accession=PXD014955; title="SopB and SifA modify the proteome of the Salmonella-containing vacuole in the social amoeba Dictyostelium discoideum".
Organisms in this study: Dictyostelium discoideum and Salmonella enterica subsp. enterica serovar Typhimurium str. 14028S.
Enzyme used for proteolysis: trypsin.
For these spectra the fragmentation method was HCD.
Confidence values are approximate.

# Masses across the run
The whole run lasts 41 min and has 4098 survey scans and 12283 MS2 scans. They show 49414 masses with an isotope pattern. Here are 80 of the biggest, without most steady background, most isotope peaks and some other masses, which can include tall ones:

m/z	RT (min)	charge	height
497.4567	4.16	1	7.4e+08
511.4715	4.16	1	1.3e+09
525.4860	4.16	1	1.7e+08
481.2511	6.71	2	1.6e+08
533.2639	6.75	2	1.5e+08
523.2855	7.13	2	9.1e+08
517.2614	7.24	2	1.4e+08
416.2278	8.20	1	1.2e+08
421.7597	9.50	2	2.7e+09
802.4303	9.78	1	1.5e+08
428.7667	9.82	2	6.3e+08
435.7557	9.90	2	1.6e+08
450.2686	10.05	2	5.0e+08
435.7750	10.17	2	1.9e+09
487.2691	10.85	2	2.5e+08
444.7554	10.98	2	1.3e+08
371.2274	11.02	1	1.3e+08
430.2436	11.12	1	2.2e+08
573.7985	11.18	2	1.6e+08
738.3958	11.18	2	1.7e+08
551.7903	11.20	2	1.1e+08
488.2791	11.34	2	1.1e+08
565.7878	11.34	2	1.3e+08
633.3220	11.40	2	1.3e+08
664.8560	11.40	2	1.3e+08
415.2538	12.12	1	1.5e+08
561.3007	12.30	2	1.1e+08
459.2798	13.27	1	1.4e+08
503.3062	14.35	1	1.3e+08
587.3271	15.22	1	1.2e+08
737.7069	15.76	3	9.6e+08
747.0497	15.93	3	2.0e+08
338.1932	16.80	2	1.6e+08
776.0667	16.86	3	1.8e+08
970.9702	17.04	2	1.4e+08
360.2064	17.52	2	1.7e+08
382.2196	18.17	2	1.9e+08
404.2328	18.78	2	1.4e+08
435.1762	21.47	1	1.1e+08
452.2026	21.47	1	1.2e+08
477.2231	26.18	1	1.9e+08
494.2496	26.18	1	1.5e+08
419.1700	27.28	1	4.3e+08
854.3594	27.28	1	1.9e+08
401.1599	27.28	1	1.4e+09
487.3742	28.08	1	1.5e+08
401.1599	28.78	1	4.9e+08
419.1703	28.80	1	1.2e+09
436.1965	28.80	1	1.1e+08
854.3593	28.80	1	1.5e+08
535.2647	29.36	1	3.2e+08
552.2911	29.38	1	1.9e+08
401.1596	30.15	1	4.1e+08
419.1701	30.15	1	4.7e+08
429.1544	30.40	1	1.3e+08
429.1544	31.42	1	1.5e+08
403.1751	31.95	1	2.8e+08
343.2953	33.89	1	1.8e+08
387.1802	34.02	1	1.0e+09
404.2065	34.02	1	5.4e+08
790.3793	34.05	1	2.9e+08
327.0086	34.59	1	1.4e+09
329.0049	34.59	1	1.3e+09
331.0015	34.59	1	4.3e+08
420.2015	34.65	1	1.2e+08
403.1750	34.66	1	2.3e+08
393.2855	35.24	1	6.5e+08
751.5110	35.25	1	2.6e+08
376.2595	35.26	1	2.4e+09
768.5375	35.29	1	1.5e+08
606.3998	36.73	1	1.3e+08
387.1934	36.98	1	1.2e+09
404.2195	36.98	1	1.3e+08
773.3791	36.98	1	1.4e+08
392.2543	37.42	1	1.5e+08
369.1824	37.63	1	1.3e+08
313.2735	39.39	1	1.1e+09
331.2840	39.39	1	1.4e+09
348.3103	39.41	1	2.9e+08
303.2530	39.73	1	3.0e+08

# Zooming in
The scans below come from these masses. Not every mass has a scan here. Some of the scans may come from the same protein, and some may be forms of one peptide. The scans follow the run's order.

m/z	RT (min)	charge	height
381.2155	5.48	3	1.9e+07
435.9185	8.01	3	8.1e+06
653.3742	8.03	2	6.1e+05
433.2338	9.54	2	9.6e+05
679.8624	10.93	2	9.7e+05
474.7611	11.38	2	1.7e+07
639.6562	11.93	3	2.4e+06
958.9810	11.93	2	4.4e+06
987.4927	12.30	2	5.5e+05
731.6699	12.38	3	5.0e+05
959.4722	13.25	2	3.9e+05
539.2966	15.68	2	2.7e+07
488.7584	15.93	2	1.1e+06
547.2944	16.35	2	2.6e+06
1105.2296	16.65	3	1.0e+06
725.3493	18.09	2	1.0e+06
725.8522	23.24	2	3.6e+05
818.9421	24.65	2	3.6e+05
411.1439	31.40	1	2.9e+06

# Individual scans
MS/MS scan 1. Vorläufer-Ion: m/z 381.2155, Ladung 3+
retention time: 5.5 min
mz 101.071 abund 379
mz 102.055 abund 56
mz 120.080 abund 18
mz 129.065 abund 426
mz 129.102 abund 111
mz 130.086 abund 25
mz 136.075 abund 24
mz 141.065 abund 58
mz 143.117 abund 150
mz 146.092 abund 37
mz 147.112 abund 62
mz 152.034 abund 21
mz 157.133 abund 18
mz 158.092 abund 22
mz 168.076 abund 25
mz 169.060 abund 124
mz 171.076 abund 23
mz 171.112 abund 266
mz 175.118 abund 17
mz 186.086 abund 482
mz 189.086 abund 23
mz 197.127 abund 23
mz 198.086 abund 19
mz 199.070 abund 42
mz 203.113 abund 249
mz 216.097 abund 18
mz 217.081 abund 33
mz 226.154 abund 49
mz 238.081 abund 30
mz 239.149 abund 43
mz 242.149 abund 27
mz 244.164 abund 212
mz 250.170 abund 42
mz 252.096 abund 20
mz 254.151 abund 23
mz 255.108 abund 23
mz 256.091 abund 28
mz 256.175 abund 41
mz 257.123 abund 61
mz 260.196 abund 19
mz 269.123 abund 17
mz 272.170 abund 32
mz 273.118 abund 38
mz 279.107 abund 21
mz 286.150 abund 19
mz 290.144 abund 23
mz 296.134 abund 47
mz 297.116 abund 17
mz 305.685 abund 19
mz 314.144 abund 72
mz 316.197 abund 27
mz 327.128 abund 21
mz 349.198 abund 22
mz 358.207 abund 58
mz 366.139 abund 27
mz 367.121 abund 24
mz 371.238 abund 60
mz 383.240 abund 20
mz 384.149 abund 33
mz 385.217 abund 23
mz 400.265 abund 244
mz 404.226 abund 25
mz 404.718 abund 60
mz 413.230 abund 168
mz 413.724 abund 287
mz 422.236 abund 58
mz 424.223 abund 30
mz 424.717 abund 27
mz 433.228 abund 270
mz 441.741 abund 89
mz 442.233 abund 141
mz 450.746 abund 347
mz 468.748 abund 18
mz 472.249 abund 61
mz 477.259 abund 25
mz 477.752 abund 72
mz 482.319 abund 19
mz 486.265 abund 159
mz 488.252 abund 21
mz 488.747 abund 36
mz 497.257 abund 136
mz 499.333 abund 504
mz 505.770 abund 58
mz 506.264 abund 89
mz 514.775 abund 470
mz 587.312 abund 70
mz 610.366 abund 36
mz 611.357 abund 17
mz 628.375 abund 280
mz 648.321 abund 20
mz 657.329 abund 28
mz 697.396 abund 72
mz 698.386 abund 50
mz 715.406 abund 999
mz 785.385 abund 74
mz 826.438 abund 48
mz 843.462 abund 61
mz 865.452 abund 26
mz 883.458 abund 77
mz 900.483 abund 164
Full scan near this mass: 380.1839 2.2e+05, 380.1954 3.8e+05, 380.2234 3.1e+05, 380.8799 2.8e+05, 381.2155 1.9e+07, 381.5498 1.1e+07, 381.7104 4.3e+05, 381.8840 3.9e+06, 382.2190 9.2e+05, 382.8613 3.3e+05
Matches:
1. IGAGQSEVRPK, 0.99
Peak annotations:
- 715.406: y6+
- 499.333: y4+
- 186.086: internal GQ
- 514.775: y10++
- 129.065: internal GA
- 101.071: imm Q
- 450.746: y8++
- 413.724: y7-NH3++
- 628.375: y5+
- 171.112: b2+
- 400.265: y3+
- 244.164: y2+
- 413.230: y7-H2O++
- 900.483: y8+
- 486.265: y9++
- 143.117: a2+
- 442.233: y8-NH3++
- 129.102: y1-H2O+
- 506.264: y10-NH3++
- 441.741: y8-H2O++
- 883.458: y8-NH3+
- 697.396: y6-H2O+
- 477.752: y9-NH3++
- 314.144: internal GAGQ
- 147.112: y1+
- 472.249: internal SEVR
- 843.462: y7+
- 257.123: internal AGQ
- 422.236: y7++
- 505.770: y10-H2O++
- 358.207: y6++
- 102.055: imm E
- 698.386: y6-NH3+
- 226.154: y2-H2O+
- 826.438: y7-NH3+
- 250.170: y4++
- 199.070: internal SE-H2O
- 256.175: internal VR
- 273.118: internal GQS
- 610.366: y5-H2O+
- 217.081: internal SE
- 242.149: b3+
- 130.086: y1-NH3+
- 477.259: y9-H2O++
- 255.108: internal GQS-H2O
- 189.086: internal SE-CO
- 385.217: internal EVR
- 349.198: y6-H2O++
- 158.092: internal GQ-CO
- 383.240: y3-NH3+
- 305.685: y5-H2O++
- 198.086: internal QS-H2O
- 216.097: internal QS

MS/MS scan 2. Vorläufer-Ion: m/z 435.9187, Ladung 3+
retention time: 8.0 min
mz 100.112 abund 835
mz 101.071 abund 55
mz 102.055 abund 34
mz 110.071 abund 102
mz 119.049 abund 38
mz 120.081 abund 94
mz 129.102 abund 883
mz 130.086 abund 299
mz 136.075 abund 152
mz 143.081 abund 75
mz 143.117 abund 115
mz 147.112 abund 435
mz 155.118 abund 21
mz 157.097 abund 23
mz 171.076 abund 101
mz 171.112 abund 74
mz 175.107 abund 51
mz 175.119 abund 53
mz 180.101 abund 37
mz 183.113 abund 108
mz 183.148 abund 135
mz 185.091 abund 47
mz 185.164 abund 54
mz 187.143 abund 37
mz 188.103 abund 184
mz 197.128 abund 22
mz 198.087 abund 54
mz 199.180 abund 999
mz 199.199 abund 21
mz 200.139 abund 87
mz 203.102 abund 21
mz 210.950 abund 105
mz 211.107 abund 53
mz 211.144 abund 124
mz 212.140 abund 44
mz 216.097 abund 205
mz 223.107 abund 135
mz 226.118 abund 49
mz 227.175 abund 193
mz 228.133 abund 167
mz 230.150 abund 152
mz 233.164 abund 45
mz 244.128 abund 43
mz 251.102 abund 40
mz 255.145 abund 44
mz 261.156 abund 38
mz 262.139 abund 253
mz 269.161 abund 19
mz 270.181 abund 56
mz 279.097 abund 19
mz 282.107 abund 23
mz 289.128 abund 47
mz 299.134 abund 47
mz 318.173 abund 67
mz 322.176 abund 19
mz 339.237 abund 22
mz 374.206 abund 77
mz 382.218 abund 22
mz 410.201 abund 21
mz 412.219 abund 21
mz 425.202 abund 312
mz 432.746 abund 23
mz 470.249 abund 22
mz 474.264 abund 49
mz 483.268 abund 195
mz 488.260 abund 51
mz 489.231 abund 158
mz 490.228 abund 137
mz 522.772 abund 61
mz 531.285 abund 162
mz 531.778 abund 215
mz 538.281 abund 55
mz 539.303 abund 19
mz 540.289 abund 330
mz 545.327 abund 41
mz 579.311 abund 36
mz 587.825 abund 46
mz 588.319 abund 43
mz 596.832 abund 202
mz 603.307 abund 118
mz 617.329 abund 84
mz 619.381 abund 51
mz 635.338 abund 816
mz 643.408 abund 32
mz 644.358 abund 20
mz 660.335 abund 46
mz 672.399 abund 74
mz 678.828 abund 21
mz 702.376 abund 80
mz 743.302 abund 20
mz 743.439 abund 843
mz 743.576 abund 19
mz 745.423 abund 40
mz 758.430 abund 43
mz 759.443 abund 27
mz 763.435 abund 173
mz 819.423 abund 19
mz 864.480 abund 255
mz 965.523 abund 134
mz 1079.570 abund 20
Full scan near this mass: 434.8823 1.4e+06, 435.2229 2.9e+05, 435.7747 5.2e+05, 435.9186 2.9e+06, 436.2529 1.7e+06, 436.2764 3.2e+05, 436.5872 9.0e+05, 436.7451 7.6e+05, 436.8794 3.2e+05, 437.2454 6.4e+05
Matches:
1. LLNTTKPIYDK, 0.99
Peak annotations:
- 199.180: a2+
- 129.102: y1-H2O+
- 635.338: y5+
- 147.112: y1+
- 540.289: y9++
- 425.202: y3+
- 130.086: y1-NH3+
- 864.480: y7+
- 262.139: y2+
- 531.778: y9-NH3++
- 216.097: internal NT
- 596.832: y10++
- 483.268: y8++
- 227.175: b2+
- 188.103: internal NT-CO
- 763.435: y6+
- 228.133: internal LN
- 531.285: y9-H2O++
- 489.231: internal PIYD
- 136.075: imm Y
- 230.150: internal TK
- 183.148: internal PI-CO
- 965.523: y8+
- 211.144: internal PI
- 200.139: internal LN-CO
- 617.329: y5-H2O+
- 374.206: internal PIY
- 318.173: y5++
- 538.281: y4+
- 198.087: internal NT-H2O
- 175.107: internal TT-CO
- 474.264: y8-H2O++
- 185.091: internal TT-H2O
- 587.825: y10-H2O++
- 212.140: internal TK-H2O
- 588.319: y10-NH3++
- 244.128: y2-H2O+
- 745.423: y6-H2O+
- 251.102: internal YD-CO
- 432.746: y7++
- 382.218: y6++
- 339.237: internal KPI
- 203.102: internal TT
- 1079.570: y9+
- 279.097: internal YD

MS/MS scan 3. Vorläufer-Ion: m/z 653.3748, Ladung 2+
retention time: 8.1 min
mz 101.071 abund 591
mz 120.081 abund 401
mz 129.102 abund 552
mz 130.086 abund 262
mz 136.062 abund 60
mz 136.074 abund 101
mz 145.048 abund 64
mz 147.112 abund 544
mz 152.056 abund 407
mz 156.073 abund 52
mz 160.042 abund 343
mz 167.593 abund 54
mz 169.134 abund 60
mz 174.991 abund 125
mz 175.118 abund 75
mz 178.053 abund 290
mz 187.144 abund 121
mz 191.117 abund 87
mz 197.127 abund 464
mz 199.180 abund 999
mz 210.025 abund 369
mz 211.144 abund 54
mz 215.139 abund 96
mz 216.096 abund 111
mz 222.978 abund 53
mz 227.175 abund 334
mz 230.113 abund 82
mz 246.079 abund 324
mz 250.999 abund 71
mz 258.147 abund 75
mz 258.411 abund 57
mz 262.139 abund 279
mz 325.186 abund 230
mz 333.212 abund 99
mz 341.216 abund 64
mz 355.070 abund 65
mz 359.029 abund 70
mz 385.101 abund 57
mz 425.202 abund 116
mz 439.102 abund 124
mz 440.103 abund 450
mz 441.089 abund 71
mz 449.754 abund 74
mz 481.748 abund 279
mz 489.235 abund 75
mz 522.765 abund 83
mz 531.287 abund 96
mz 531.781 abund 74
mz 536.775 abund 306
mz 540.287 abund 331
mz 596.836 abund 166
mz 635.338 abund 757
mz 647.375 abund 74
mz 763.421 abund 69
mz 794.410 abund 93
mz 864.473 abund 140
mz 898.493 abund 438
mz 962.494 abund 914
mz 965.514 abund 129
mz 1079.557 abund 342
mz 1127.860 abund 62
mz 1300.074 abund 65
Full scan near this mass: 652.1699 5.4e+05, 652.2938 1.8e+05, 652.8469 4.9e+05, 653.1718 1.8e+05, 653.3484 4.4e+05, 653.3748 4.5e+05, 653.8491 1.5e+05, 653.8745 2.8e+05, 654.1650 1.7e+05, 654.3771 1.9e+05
Same neutral mass as scan 2, in a different charge state and at about the same time. Shared peaks include that scan's y3+, y5+, y6+, y7+, y8+, y9+, y9++ and y10++.
Matches:
1. LLNTTKPIYDK, 0.99
Peak annotations:
- 199.180: a2+
- 635.338: y5+
- 129.102: y1-H2O+
- 147.112: y1+
- 1079.557: y9+
- 227.175: b2+
- 540.287: y9++
- 262.139: y2+
- 130.086: y1-NH3+
- 596.836: y10++
- 864.473: y7+
- 965.514: y8+
- 425.202: y3+
- 136.074: imm Y
- 531.287: y9-H2O++
- 489.235: internal PIYD
- 531.781: y9-NH3++
- 763.421: y6+
- 341.216: b3+

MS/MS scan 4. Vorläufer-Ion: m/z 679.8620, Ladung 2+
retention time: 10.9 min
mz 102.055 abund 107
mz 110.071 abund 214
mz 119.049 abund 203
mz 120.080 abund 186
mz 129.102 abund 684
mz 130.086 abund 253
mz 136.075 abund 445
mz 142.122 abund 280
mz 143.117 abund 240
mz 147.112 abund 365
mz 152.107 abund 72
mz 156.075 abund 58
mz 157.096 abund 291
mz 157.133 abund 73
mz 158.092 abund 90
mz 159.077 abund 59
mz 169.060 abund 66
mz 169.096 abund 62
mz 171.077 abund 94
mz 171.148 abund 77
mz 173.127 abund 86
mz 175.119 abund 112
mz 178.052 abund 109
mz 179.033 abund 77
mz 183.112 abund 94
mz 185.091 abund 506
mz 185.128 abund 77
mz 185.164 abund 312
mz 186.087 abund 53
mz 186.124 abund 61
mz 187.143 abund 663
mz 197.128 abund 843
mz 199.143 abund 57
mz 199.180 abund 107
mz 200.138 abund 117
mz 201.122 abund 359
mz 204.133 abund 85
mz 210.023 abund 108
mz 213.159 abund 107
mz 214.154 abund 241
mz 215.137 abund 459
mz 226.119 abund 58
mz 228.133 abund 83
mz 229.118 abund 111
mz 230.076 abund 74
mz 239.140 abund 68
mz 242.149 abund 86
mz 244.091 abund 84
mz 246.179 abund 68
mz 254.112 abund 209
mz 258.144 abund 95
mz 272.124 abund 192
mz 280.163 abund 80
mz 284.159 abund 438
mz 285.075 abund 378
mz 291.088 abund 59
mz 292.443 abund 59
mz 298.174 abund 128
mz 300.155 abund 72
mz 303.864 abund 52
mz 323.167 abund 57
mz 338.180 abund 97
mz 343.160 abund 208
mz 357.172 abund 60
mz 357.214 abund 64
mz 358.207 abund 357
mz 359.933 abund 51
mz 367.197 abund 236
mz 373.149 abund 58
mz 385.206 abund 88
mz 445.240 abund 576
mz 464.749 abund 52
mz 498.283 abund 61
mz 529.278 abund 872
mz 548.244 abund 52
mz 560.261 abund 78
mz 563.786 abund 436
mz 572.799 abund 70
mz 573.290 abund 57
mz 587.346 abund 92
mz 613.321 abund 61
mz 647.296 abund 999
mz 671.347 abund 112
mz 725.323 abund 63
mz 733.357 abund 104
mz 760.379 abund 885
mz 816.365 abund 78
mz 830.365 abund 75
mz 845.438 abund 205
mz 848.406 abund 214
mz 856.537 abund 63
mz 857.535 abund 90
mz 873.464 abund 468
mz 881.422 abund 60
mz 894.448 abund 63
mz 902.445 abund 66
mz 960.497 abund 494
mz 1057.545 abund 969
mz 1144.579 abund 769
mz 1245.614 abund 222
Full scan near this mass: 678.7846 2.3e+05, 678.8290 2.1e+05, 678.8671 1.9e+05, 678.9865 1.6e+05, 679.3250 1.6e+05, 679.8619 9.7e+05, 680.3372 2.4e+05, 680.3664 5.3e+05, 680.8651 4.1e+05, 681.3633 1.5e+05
Matches:
1. ITSPSLISDSPNK, 0.99
Peak annotations:
- 647.296: y6+
- 1057.545: y10+
- 760.379: y7+
- 529.278: y10++
- 197.128: b2-H2O+
- 1144.579: y11+
- 129.102: y1-H2O+
- 187.143: a2+
- 445.240: y4+
- 185.091: internal SP
- 960.497: y9+
- 873.464: y8+
- 215.137: b2+
- 284.159: b3-H2O+
- 563.786: y11-H2O++
- 147.112: y1+
- 201.122: internal SL
- 358.207: y3+
- 157.096: internal SP-CO
- 130.086: y1-NH3+
- 1245.614: y12+
- 254.112: internal SPS-H2O
- 272.124: internal SPS
- 298.174: internal PSL
- 671.347: precursor-NH3++
- 183.112: internal SL-H2O
- 385.206: internal SPSL
- 173.127: internal SL-CO
- 280.163: internal PSL-H2O
- 560.261: y5+
- 572.799: y11++

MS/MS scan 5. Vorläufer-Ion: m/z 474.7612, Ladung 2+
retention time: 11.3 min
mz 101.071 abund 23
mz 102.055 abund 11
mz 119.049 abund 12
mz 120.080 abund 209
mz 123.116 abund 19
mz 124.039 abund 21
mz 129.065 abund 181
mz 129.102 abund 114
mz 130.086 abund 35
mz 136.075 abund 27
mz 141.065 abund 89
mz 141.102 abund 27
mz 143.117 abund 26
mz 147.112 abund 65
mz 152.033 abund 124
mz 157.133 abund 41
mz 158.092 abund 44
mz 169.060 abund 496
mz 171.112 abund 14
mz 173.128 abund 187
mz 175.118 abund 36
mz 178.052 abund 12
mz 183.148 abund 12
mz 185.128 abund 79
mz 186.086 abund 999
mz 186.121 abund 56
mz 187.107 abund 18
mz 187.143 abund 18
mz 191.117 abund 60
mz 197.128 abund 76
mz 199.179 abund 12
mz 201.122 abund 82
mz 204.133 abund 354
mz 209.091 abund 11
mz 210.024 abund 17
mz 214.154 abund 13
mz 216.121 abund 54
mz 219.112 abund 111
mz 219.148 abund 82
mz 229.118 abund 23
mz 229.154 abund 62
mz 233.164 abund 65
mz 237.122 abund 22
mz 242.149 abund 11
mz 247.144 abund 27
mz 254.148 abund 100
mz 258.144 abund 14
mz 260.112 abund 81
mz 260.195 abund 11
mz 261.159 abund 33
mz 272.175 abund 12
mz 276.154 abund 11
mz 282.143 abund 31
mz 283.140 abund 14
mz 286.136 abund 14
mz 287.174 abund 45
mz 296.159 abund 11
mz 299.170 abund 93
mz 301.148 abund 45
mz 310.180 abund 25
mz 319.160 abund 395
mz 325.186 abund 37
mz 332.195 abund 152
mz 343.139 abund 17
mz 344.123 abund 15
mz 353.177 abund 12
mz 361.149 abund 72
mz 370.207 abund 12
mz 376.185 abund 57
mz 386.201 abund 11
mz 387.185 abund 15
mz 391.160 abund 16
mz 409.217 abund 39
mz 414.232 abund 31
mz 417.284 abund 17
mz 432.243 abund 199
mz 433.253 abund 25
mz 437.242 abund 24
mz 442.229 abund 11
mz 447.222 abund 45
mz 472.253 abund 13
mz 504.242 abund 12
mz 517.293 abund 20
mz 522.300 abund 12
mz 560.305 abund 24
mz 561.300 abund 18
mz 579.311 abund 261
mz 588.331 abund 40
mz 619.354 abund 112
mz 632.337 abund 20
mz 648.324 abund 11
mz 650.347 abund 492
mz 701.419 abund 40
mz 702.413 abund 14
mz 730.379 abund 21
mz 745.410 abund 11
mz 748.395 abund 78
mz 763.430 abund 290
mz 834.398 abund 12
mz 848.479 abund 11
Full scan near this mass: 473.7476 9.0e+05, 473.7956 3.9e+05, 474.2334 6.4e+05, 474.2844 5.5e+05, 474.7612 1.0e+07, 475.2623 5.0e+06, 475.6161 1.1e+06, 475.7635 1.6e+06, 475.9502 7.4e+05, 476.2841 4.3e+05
Matches:
1. GQIAFIDGK, 0.99
Peak annotations:
- 186.086: b2+
- 169.060: b2-NH3+
- 650.347: y6+
- 319.160: y3+
- 204.133: y2+
- 763.430: y7+
- 579.311: y5+
- 120.080: imm F
- 432.243: y4+
- 332.195: internal IAF
- 129.102: y1-H2O+
- 219.112: internal AF
- 299.170: b3+
- 201.122: internal ID-CO
- 185.128: internal IA
- 147.112: y1+
- 233.164: internal FI-CO
- 191.117: internal AF-CO
- 376.185: internal FID
- 186.121: y2-H2O+
- 447.222: internal AFID
- 301.148: y3-H2O+
- 158.092: a2+
- 157.133: internal IA-CO
- 130.086: y1-NH3+
- 261.159: internal FI
- 414.232: y4-H2O+
- 282.143: b3-NH3+
- 437.242: y8-H2O++
- 229.118: internal ID
- 101.071: imm Q
- 632.337: y6-H2O+
- 187.107: y2-NH3+
- 561.300: y5-H2O+
- 286.136: internal IDG
- 214.154: internal QI-CO
- 353.177: b4-NH3+
- 370.207: b4+
- 242.149: internal QI

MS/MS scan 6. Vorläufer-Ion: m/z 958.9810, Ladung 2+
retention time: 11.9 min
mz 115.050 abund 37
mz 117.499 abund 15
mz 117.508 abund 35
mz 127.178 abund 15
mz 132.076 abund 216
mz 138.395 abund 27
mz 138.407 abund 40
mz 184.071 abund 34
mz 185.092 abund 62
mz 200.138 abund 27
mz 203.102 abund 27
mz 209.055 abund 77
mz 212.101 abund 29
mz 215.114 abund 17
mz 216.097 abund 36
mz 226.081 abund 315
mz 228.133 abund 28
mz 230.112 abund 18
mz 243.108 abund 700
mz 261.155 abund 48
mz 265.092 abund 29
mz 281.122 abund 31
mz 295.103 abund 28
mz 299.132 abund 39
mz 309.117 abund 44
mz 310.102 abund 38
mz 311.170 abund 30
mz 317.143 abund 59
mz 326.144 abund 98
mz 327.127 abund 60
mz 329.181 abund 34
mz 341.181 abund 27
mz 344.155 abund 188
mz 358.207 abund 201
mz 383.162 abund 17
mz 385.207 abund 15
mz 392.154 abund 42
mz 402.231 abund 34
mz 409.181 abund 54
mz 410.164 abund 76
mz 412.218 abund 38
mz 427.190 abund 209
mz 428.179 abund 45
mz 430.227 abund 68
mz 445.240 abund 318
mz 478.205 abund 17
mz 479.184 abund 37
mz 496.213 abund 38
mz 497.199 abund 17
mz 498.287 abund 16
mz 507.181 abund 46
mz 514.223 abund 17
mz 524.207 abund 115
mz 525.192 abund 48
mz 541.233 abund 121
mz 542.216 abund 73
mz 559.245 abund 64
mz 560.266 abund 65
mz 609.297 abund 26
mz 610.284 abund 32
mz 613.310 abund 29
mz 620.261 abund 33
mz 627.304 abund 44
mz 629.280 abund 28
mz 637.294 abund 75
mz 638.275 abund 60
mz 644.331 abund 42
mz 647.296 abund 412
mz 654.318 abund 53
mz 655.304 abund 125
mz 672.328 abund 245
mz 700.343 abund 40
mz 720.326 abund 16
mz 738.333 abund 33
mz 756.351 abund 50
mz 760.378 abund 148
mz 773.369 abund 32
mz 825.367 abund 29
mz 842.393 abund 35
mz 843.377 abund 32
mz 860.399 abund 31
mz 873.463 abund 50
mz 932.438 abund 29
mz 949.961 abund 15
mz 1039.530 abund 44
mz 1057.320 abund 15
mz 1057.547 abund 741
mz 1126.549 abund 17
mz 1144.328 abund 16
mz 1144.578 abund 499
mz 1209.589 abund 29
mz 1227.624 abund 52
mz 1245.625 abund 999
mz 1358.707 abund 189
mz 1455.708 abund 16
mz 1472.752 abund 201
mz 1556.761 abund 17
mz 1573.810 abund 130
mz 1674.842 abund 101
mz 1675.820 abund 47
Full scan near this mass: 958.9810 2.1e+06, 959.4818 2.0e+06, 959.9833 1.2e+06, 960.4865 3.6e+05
Against scan 4, this peptide measures about 558.24 Da heavier. The peaks in common include scan 4's y4+, y5+, y6+, y7+, y8+, y10+, y11+ and y12+. Shifted by that mass: that scan's b2+ to 773.369 (b7+ here).
Matches:
1. NQTTNITSPSLISDSPNK, 0.99
Peak annotations:
- 1245.625: y12+
- 1057.547: y10+
- 243.108: b2+
- 1144.578: y11+
- 647.296: y6+
- 445.240: y4+
- 226.081: b2-NH3+
- 672.328: b6+
- 427.190: b4-H2O+
- 358.207: y3+
- 1472.752: y14+
- 1358.707: y13+
- 344.155: b3+
- 760.378: y7+
- 1573.810: y15+
- 655.304: b6-NH3+
- 541.233: b5-H2O+
- 1674.842: y16+
- 326.144: b3-H2O+
- 542.216: b5-NH3+
- 430.227: internal TTNI
- 560.266: y5+
- 559.245: b5+
- 185.092: internal SP
- 327.127: b3-NH3+
- 317.143: internal TTN
- 654.318: b6-H2O+
- 1227.624: y12-H2O+
- 873.463: y8+
- 756.351: b7-NH3+
- 261.155: y2+
- 428.179: b4-NH3+
- 1039.530: y10-H2O+
- 644.331: a6+
- 299.132: internal SPN
- 216.097: internal TN
- 842.393: b8-H2O+
- 329.181: internal TNI
- 773.369: b7+
- 843.377: b8-NH3+
- 860.399: b8+
- 281.122: internal SPN-H2O
- 311.170: internal TNI-H2O
- 212.101: internal PN
- 228.133: internal NI
- 629.280: y6-H2O+
- 200.138: internal NI-CO
- 341.181: y3-NH3+
- 203.102: internal TT
- 230.112: internal QT
- 215.114: a2+
- 1556.761: y15-NH3+
- 498.287: internal PSLIS
- 385.207: internal SPSL

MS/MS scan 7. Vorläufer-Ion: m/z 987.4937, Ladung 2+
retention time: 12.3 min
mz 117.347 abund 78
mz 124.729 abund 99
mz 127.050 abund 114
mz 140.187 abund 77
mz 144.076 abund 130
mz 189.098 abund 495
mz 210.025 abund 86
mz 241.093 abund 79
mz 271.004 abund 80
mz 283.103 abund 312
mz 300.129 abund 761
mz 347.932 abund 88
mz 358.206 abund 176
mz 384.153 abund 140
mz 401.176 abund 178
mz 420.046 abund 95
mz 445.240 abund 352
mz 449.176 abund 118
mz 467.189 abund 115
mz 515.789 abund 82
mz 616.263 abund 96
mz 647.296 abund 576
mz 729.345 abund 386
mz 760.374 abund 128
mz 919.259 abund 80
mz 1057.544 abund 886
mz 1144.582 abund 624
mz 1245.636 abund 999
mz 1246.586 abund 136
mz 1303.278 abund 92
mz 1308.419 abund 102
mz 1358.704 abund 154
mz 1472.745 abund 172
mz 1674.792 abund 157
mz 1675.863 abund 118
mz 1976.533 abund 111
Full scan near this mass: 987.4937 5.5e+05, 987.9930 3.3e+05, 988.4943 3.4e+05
Compared with scan 6, this peptide measures about 57.03 Da heavier. Recurring here: scan 6's y4+, y6+, y7+, y10+, y11+, y12+, y13+ and y14+. Shifted by that mass: scan 6's b2+ to 300.129, b3+ to 401.176, b5+ to 616.263, b6+ to 729.345.
Matches:
1. (cam)-NQTTNITSPSLISDSPNK, 0.60
Peak annotations:
- 1245.636: y12+
- 1057.544: y10+
- 300.129: b2+
- 1144.582: y11+
- 647.296: y6+
- 729.345: b6+
- 445.240: y4+
- 283.103: b2-NH3+
- 401.176: b3+
- 358.206: y3+
- 1472.745: y14+
- 1358.704: y13+
- 384.153: b3-NH3+
- 144.076: a1+
- 760.374: y7+
- 616.263: b5+

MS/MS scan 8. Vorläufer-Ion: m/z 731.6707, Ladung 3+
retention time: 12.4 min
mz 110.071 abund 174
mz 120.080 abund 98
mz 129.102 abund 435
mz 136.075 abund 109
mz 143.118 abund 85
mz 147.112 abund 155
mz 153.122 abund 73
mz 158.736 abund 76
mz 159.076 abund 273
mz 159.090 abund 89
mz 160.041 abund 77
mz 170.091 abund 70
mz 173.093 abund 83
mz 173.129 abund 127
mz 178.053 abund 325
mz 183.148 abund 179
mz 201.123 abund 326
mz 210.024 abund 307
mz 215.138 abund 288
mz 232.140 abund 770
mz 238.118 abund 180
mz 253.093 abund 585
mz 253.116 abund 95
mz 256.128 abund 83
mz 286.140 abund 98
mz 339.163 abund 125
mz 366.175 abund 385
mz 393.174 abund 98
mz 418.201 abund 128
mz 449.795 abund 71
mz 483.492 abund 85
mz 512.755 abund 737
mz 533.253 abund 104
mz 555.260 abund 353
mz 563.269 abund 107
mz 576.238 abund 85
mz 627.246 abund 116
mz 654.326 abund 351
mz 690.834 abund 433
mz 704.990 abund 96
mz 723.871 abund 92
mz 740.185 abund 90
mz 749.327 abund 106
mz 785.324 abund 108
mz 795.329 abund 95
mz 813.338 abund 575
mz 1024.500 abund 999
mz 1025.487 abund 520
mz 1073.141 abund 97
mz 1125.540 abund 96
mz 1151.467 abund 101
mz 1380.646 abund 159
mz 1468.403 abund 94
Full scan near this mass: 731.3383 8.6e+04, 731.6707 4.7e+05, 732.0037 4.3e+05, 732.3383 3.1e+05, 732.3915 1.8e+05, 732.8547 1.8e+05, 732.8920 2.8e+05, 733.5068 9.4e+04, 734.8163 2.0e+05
Matches:
1. DHIM(ox)NWPGTTPIC(cam)VHADGR, 0.99
Peak annotations:
- 1024.500: y9+
- 232.140: y2+
- 512.755: y9++
- 253.093: b2+
- 813.338: b6+
- 690.834: y13++
- 366.175: b3+
- 555.260: y5+
- 654.326: y6+
- 159.076: internal GT
- 238.118: internal PGT-H2O
- 110.071: imm H
- 1380.646: y13+
- 418.201: y4+
- 627.246: b5+
- 563.269: y10++
- 749.327: b6-CH4SO+
- 1151.467: b10-H2O+
- 1125.540: y10+
- 795.329: b6-H2O+
- 159.090: imm W
- 576.238: b10-H2O++
- 256.128: internal PGT

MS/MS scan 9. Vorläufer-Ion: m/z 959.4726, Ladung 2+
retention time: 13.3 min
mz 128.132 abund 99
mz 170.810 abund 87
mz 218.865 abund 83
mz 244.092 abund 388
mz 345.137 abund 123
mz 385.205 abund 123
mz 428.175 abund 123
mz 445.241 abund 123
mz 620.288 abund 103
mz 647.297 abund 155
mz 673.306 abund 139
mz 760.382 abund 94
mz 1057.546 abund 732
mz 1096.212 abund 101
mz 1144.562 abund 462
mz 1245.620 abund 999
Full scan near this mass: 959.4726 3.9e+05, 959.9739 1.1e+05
Compared with scan 6, this peptide measures about 0.98 Da heavier. Recurring here: that scan's y4+, y6+, y7+, y10+, y11+ and y12+. Shifted by that mass: scan 6's b2+ to 244.092, b3+ to 345.137, b6+ to 673.306.
Matches:
1. N(deam)QTTNITSPSLISDSPNK, 0.55
2. NQ(deam)TTNITSPSLISDSPNK, 0.35
The doubt is over which residue is modified.
Peak annotations (first sequence):
- 1245.620: y12+
- 1057.546: y10+
- 1144.562: y11+
- 244.092: b2+
- 647.297: y6+
- 673.306: b6+
- 445.241: y4+
- 385.205: internal SPSL
- 345.137: b3+
- 428.175: b4-H2O+
- 760.382: y7+

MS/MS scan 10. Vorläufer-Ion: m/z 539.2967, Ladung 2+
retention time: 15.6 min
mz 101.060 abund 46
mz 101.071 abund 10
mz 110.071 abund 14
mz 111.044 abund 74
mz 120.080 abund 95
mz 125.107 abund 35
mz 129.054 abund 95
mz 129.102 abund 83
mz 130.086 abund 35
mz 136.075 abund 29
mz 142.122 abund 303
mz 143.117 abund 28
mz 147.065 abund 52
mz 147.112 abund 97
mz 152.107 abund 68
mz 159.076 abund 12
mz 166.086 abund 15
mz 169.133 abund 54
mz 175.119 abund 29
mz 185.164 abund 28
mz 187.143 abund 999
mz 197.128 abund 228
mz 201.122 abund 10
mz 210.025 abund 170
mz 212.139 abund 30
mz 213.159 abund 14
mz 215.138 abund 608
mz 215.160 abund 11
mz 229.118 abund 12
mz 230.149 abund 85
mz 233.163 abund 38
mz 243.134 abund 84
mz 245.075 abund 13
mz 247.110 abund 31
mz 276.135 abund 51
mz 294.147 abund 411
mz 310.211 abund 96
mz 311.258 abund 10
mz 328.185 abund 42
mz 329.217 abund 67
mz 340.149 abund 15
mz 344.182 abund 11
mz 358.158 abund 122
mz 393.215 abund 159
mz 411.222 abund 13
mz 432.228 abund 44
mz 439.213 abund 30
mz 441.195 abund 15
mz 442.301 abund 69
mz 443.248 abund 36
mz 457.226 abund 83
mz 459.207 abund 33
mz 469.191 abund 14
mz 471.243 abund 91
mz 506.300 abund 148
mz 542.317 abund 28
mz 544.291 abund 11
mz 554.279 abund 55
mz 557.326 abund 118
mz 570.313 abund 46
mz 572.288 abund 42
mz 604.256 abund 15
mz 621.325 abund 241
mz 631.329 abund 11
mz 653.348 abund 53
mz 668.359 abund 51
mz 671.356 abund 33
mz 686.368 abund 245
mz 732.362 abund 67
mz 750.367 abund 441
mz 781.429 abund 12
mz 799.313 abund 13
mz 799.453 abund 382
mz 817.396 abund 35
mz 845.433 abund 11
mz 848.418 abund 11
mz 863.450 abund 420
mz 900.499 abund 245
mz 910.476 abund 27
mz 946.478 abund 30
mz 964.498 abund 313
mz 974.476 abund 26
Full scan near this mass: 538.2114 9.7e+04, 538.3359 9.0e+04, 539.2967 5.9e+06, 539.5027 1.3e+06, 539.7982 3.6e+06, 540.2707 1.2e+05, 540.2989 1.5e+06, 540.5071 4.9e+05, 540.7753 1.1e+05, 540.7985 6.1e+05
Matches:
1. ITIEDLVM(ox)K, 0.99
Peak annotations:
- 187.143: a2+
- 215.138: b2+
- 750.367: y6+
- 863.450: y7+
- 294.147: y2+
- 799.453: y7-CH4SO+
- 964.498: y8+
- 900.499: y8-CH4SO+
- 686.368: y6-CH4SO+
- 621.325: y5+
- 197.128: b2-H2O+
- 393.215: y3+
- 506.300: y4+
- 358.158: internal IED
- 557.326: y5-CH4SO+
- 147.112: y1+
- 310.211: b3-H2O+
- 471.243: internal IEDL
- 230.149: y2-CH4SO+
- 243.134: internal IE
- 457.226: internal EDLV
- 129.102: y1-H2O+
- 442.301: y4-CH4SO+
- 732.362: y6-H2O+
- 329.217: y3-CH4SO+
- 554.279: b5-H2O+
- 276.135: y2-H2O+
- 432.228: y7++
- 572.288: b5+
- 328.185: internal DLV
- 130.086: y1-NH3+
- 459.207: internal TIED
- 247.110: internal VM(ox)
- 185.164: internal LV-CO
- 340.149: internal IED-H2O
- 213.159: internal LV
- 245.075: internal ED
- 229.118: internal DL
- 845.433: y7-H2O+
- 344.182: internal TIE
- 201.122: internal DL-CO

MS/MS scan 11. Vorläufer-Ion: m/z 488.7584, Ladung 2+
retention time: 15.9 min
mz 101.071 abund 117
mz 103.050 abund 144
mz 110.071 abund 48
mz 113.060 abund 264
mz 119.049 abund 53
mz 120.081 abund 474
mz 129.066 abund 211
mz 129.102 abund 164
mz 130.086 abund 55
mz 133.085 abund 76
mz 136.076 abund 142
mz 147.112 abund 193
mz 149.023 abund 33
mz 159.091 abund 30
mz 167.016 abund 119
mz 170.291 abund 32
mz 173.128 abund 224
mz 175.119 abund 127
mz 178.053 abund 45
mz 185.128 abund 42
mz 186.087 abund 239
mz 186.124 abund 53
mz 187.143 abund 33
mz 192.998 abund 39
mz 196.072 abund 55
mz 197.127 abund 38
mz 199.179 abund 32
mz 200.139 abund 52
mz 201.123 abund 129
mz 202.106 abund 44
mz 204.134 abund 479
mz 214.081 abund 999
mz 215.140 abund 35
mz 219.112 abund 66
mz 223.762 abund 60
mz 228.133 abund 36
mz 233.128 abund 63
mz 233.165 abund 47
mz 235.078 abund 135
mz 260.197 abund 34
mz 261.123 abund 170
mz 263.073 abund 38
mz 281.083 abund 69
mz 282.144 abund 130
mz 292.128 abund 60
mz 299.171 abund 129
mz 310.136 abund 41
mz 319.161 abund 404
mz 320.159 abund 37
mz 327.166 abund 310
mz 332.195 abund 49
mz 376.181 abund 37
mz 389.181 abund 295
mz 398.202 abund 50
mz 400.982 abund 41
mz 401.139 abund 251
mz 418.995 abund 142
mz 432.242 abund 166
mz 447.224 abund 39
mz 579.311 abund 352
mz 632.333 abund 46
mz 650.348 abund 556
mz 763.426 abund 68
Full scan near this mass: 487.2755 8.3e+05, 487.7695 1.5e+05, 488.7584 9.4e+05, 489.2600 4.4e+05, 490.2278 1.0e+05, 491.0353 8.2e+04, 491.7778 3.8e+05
Compared with scan 5, the neutral mass is about 27.99 Da heavier. Shared peaks include that scan's y1+, y2+, y3+, y4+, y5+, y6+ and y7+. Shifted by that mass: scan 5's b2+ to 214.081, b3+ to 327.166, b4+ to 398.202.
Matches:
1. (fo)-GQIAFIDGK, 0.90
Peak annotations:
- 214.081: b2+
- 650.348: y6+
- 204.134: y2+
- 120.081: imm F
- 319.161: y3+
- 579.311: y5+
- 327.166: b3+
- 186.087: a2+
- 147.112: y1+
- 432.242: y4+
- 129.102: y1-H2O+
- 299.171: a3+
- 101.071: imm Q
- 763.426: y7+
- 219.112: internal AF
- 130.086: y1-NH3+
- 196.072: b2-H2O+
- 186.124: y2-H2O+
- 398.202: b4+
- 332.195: internal IAF
- 632.333: y6-H2O+
- 185.128: internal IA
- 310.136: b3-NH3+
- 447.224: internal AFID

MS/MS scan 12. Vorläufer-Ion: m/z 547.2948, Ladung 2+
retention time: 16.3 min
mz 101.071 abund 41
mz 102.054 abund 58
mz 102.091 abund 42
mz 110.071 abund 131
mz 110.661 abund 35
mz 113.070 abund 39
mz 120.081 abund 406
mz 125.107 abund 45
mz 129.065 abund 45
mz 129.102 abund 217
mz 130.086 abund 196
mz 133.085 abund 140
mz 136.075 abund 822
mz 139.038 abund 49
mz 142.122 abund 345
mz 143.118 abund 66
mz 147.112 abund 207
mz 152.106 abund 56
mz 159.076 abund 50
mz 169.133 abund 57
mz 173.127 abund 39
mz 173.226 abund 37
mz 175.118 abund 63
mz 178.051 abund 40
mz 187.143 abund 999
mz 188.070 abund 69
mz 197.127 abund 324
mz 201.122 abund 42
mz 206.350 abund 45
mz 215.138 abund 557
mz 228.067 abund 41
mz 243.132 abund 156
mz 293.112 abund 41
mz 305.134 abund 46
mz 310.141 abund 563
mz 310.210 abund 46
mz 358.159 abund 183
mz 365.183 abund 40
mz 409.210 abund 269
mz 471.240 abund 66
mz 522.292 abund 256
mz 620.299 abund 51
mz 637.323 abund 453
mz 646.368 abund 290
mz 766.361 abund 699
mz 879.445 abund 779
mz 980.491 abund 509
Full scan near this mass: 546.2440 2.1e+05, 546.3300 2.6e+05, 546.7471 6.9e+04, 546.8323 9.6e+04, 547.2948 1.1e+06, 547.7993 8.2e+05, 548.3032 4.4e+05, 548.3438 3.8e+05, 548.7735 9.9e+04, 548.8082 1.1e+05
Relative to scan 10, this peptide measures about 16.00 Da heavier. Shared peaks include scan 10's b2+ and y1+. Moved by the same mass: that scan's y2+ to 310.141, y3+ to 409.210, y4+ to 522.292, y5+ to 637.323, y6+ to 766.361.
Matches:
1. ITIEDLVM(diox)K, 0.90
Peak annotations:
- 187.143: a2+
- 879.445: y7+
- 766.361: y6+
- 310.141: y2+
- 215.138: b2+
- 980.491: y8+
- 637.323: y5+
- 197.127: b2-H2O+
- 409.210: y3+
- 522.292: y4+
- 129.102: y1-H2O+
- 147.112: y1+
- 130.086: y1-NH3+
- 358.159: internal IED
- 243.132: internal IE
- 471.240: internal IEDL
- 102.054: imm E
- 620.299: y5-NH3+
- 310.210: b3-H2O+
- 293.112: y2-NH3+

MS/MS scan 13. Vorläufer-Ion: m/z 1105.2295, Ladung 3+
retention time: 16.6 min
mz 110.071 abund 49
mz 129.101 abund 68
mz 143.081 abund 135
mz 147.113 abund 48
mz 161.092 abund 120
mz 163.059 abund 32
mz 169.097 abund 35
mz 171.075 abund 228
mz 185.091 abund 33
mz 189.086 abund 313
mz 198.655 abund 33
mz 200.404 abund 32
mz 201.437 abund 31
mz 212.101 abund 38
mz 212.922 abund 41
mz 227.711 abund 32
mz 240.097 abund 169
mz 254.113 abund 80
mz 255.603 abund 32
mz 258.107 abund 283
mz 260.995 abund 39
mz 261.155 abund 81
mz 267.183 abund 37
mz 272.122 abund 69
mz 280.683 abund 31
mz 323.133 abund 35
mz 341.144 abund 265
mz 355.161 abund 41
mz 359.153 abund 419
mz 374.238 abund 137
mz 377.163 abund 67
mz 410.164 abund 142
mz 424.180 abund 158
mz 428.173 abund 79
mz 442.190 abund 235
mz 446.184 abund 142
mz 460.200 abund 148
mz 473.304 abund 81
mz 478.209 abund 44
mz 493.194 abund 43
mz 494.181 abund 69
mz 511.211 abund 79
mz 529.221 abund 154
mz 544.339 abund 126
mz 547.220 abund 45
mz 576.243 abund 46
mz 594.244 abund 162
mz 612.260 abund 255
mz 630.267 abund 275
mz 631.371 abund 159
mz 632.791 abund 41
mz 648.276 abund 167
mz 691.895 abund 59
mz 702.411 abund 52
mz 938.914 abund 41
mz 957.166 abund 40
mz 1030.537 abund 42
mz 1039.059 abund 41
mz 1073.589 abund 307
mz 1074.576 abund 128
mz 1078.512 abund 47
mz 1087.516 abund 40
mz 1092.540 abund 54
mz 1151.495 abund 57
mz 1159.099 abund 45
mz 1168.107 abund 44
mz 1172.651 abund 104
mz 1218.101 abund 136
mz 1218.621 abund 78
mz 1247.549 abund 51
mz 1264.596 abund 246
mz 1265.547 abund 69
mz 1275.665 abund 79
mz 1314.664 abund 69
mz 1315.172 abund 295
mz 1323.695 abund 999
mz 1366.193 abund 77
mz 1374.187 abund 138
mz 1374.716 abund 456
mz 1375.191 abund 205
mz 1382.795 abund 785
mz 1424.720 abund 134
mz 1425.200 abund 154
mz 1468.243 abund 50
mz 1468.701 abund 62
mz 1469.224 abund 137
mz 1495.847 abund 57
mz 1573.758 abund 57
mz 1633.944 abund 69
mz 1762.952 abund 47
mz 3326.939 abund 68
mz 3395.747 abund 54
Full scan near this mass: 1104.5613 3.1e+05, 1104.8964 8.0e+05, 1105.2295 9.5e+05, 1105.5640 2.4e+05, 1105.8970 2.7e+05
Matches:
1. STSTSTTPNTQEQSTQHLPLVGSNLASAVLNK picked at isotope +2, 0.90
Peak annotations:
- 1323.695: y25++
- 1382.795: y14+
- 359.153: b4-H2O+
- 189.086: b2+
- 1073.589: y11+
- 1315.172: y25-NH3++
- 258.107: b3-H2O+
- 171.075: b2-H2O+
- 648.276: b7-H2O+
- 631.371: y6+
- 446.184: b5-H2O+
- 1374.187: y26++
- 374.238: y3+
- 1424.720: y27++
- 544.339: y5+
- 161.092: a2+
- 1172.651: y12+
- 261.155: y2+
- 473.304: y4+
- 1314.664: y25-H2O++
- 129.101: y1-H2O+
- 377.163: b4+
- 691.895: y14++
- 1495.847: y15+
- 702.411: y7+
- 1468.243: y28++
- 110.071: imm H
- 147.113: y1+
- 547.220: b6-H2O+
- 1159.099: y22-NH3++
- 1030.537: y20-NH3++
- 1039.059: y20++
- 212.101: internal PN

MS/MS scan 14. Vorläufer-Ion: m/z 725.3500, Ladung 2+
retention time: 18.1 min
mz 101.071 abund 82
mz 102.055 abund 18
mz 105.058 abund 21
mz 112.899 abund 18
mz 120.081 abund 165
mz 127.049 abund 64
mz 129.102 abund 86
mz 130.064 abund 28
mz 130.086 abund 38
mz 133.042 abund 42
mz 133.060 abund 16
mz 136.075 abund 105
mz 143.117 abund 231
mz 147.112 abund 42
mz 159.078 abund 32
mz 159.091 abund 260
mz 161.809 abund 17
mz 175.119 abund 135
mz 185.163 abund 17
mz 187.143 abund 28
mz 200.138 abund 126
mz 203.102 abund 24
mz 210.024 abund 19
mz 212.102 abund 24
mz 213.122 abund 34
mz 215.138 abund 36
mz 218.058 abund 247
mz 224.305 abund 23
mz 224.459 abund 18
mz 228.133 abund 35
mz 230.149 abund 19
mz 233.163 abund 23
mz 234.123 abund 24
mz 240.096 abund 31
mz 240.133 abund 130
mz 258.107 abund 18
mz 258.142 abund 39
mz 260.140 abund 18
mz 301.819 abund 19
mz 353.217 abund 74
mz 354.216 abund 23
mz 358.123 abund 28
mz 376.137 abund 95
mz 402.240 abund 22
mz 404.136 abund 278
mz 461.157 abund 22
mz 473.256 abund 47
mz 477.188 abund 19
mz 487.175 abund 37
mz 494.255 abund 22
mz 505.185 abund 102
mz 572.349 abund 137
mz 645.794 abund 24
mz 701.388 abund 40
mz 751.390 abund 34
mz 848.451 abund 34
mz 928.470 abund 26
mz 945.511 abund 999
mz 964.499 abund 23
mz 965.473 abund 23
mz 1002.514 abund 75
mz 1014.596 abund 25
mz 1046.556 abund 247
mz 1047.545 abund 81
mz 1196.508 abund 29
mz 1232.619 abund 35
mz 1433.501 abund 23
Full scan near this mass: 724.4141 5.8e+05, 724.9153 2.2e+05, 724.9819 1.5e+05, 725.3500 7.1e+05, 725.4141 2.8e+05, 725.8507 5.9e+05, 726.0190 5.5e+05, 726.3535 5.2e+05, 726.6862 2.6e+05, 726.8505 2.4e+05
Matches:
1. C(cam)GWTPFEGLQVR, 0.99
Peak annotations:
- 945.511: y8+
- 404.136: b3+
- 159.091: imm W
- 1046.556: y9+
- 218.058: b2+
- 120.081: imm F
- 572.349: y5+
- 175.119: y1+
- 200.138: internal QV-CO
- 505.185: b4+
- 376.137: a3+
- 101.071: imm Q
- 473.256: y8++
- 133.042: a1+
- 701.388: y6+
- 487.175: b4-H2O+
- 228.133: internal QV
- 1232.619: y10+
- 848.451: y7+
- 928.470: y8-NH3+
- 402.240: y3+
- 477.188: a4+
- 102.055: imm E

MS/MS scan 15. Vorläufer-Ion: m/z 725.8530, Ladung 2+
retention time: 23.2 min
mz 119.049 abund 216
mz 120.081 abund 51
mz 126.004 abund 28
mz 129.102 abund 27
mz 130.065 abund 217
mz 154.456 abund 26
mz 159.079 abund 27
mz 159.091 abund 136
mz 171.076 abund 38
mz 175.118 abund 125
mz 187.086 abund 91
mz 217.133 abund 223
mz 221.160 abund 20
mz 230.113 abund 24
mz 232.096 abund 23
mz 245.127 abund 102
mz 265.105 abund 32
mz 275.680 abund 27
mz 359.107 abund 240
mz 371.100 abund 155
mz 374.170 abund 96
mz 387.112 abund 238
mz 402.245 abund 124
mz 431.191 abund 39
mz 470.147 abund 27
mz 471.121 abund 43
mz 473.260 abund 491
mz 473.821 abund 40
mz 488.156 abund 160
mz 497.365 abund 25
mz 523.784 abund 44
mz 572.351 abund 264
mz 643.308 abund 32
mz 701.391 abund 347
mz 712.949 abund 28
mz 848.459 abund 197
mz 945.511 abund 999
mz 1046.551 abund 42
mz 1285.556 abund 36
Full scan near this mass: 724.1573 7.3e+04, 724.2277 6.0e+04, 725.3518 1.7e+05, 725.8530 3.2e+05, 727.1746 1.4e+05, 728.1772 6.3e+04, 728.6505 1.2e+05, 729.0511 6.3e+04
Matches:
1. C(cam)GWTPFEGLQVR picked at isotope +1, 0.99
Peak annotations:
- 945.511: y8+
- 473.260: y8++
- 701.391: y6+
- 572.351: y5+
- 217.133: internal PF-CO
- 848.459: y7+
- 159.091: imm W
- 175.118: y1+
- 402.245: y3+
- 245.127: internal PF
- 374.170: internal PFE
- 120.081: imm F
- 523.784: y9++
- 1046.551: y9+
- 431.191: internal PFEG

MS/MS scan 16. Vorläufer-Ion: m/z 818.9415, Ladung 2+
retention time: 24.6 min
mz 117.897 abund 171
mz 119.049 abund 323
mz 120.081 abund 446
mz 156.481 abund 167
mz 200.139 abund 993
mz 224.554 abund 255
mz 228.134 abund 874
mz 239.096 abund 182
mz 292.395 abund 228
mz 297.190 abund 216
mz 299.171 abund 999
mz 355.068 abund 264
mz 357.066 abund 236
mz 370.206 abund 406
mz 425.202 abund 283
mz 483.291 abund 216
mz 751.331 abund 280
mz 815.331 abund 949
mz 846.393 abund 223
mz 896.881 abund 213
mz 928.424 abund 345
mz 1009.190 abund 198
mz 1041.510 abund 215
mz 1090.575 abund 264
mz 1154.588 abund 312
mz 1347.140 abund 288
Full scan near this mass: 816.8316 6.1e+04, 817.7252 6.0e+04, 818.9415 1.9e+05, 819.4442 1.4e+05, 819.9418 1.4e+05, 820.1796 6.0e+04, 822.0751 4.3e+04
Matches:
1. NLAAILLLGWM(ox)YDK, 0.99
Peak annotations:
- 299.171: b3+
- 200.139: a2+
- 815.331: y6+
- 228.134: b2+
- 370.206: b4+
- 928.424: y7+
- 1154.588: y9+
- 425.202: y3+
- 483.291: b5+
- 1041.510: y8+

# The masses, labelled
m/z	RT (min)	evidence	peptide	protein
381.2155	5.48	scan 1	IGAGQSEVRPK	pyr1-3
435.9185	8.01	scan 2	LLNTTKPIYDK	pyr1-3
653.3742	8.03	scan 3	LLNTTKPIYDK	pyr1-3
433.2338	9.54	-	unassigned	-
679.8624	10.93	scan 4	ITSPSLISDSPNK	pyr1-3
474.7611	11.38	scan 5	GQIAFIDGK	pyr1-3
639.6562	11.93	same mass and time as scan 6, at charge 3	NQTTNITSPSLISDSPNK	pyr1-3
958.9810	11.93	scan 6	NQTTNITSPSLISDSPNK	pyr1-3
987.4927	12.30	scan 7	(cam)-NQTTNITSPSLISDSPNK (uncertain)	pyr1-3, if the peptide is right
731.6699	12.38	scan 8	DHIM(ox)NWPGTTPIC(cam)VHADGR	pyr1-3
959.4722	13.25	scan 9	N(deam)QTTNITSPSLISDSPNK (site uncertain)	pyr1-3
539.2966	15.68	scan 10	ITIEDLVM(ox)K	pyr1-3
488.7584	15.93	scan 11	(fo)-GQIAFIDGK	pyr1-3
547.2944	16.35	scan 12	ITIEDLVM(diox)K	pyr1-3
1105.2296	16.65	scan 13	STSTSTTPNTQEQSTQHLPLVGSNLASAVLNK picked at isotope +2	pyr1-3
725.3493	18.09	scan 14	C(cam)GWTPFEGLQVR	pyr1-3
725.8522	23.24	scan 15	C(cam)GWTPFEGLQVR picked at isotope +1	pyr1-3
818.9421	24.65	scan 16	NLAAILLLGWM(ox)YDK	pyr1-3
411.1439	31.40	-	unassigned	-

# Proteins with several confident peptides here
- Scans 1, 2, 3, 4, 5, 6, 8, 9, 10, 11, 12, 13, 14, 15 and 16: 10 peptides of Multifunctional protein pyr1-3 (pyr1-3, P20054). These scans cover residues 1585-1617, 1662-1672, 1732-1740, 1778-1789, 1799-1807, 1830-1840, 1849-1866 and 1873-1904 of its 2225 residues. Scan 7 may belong here too.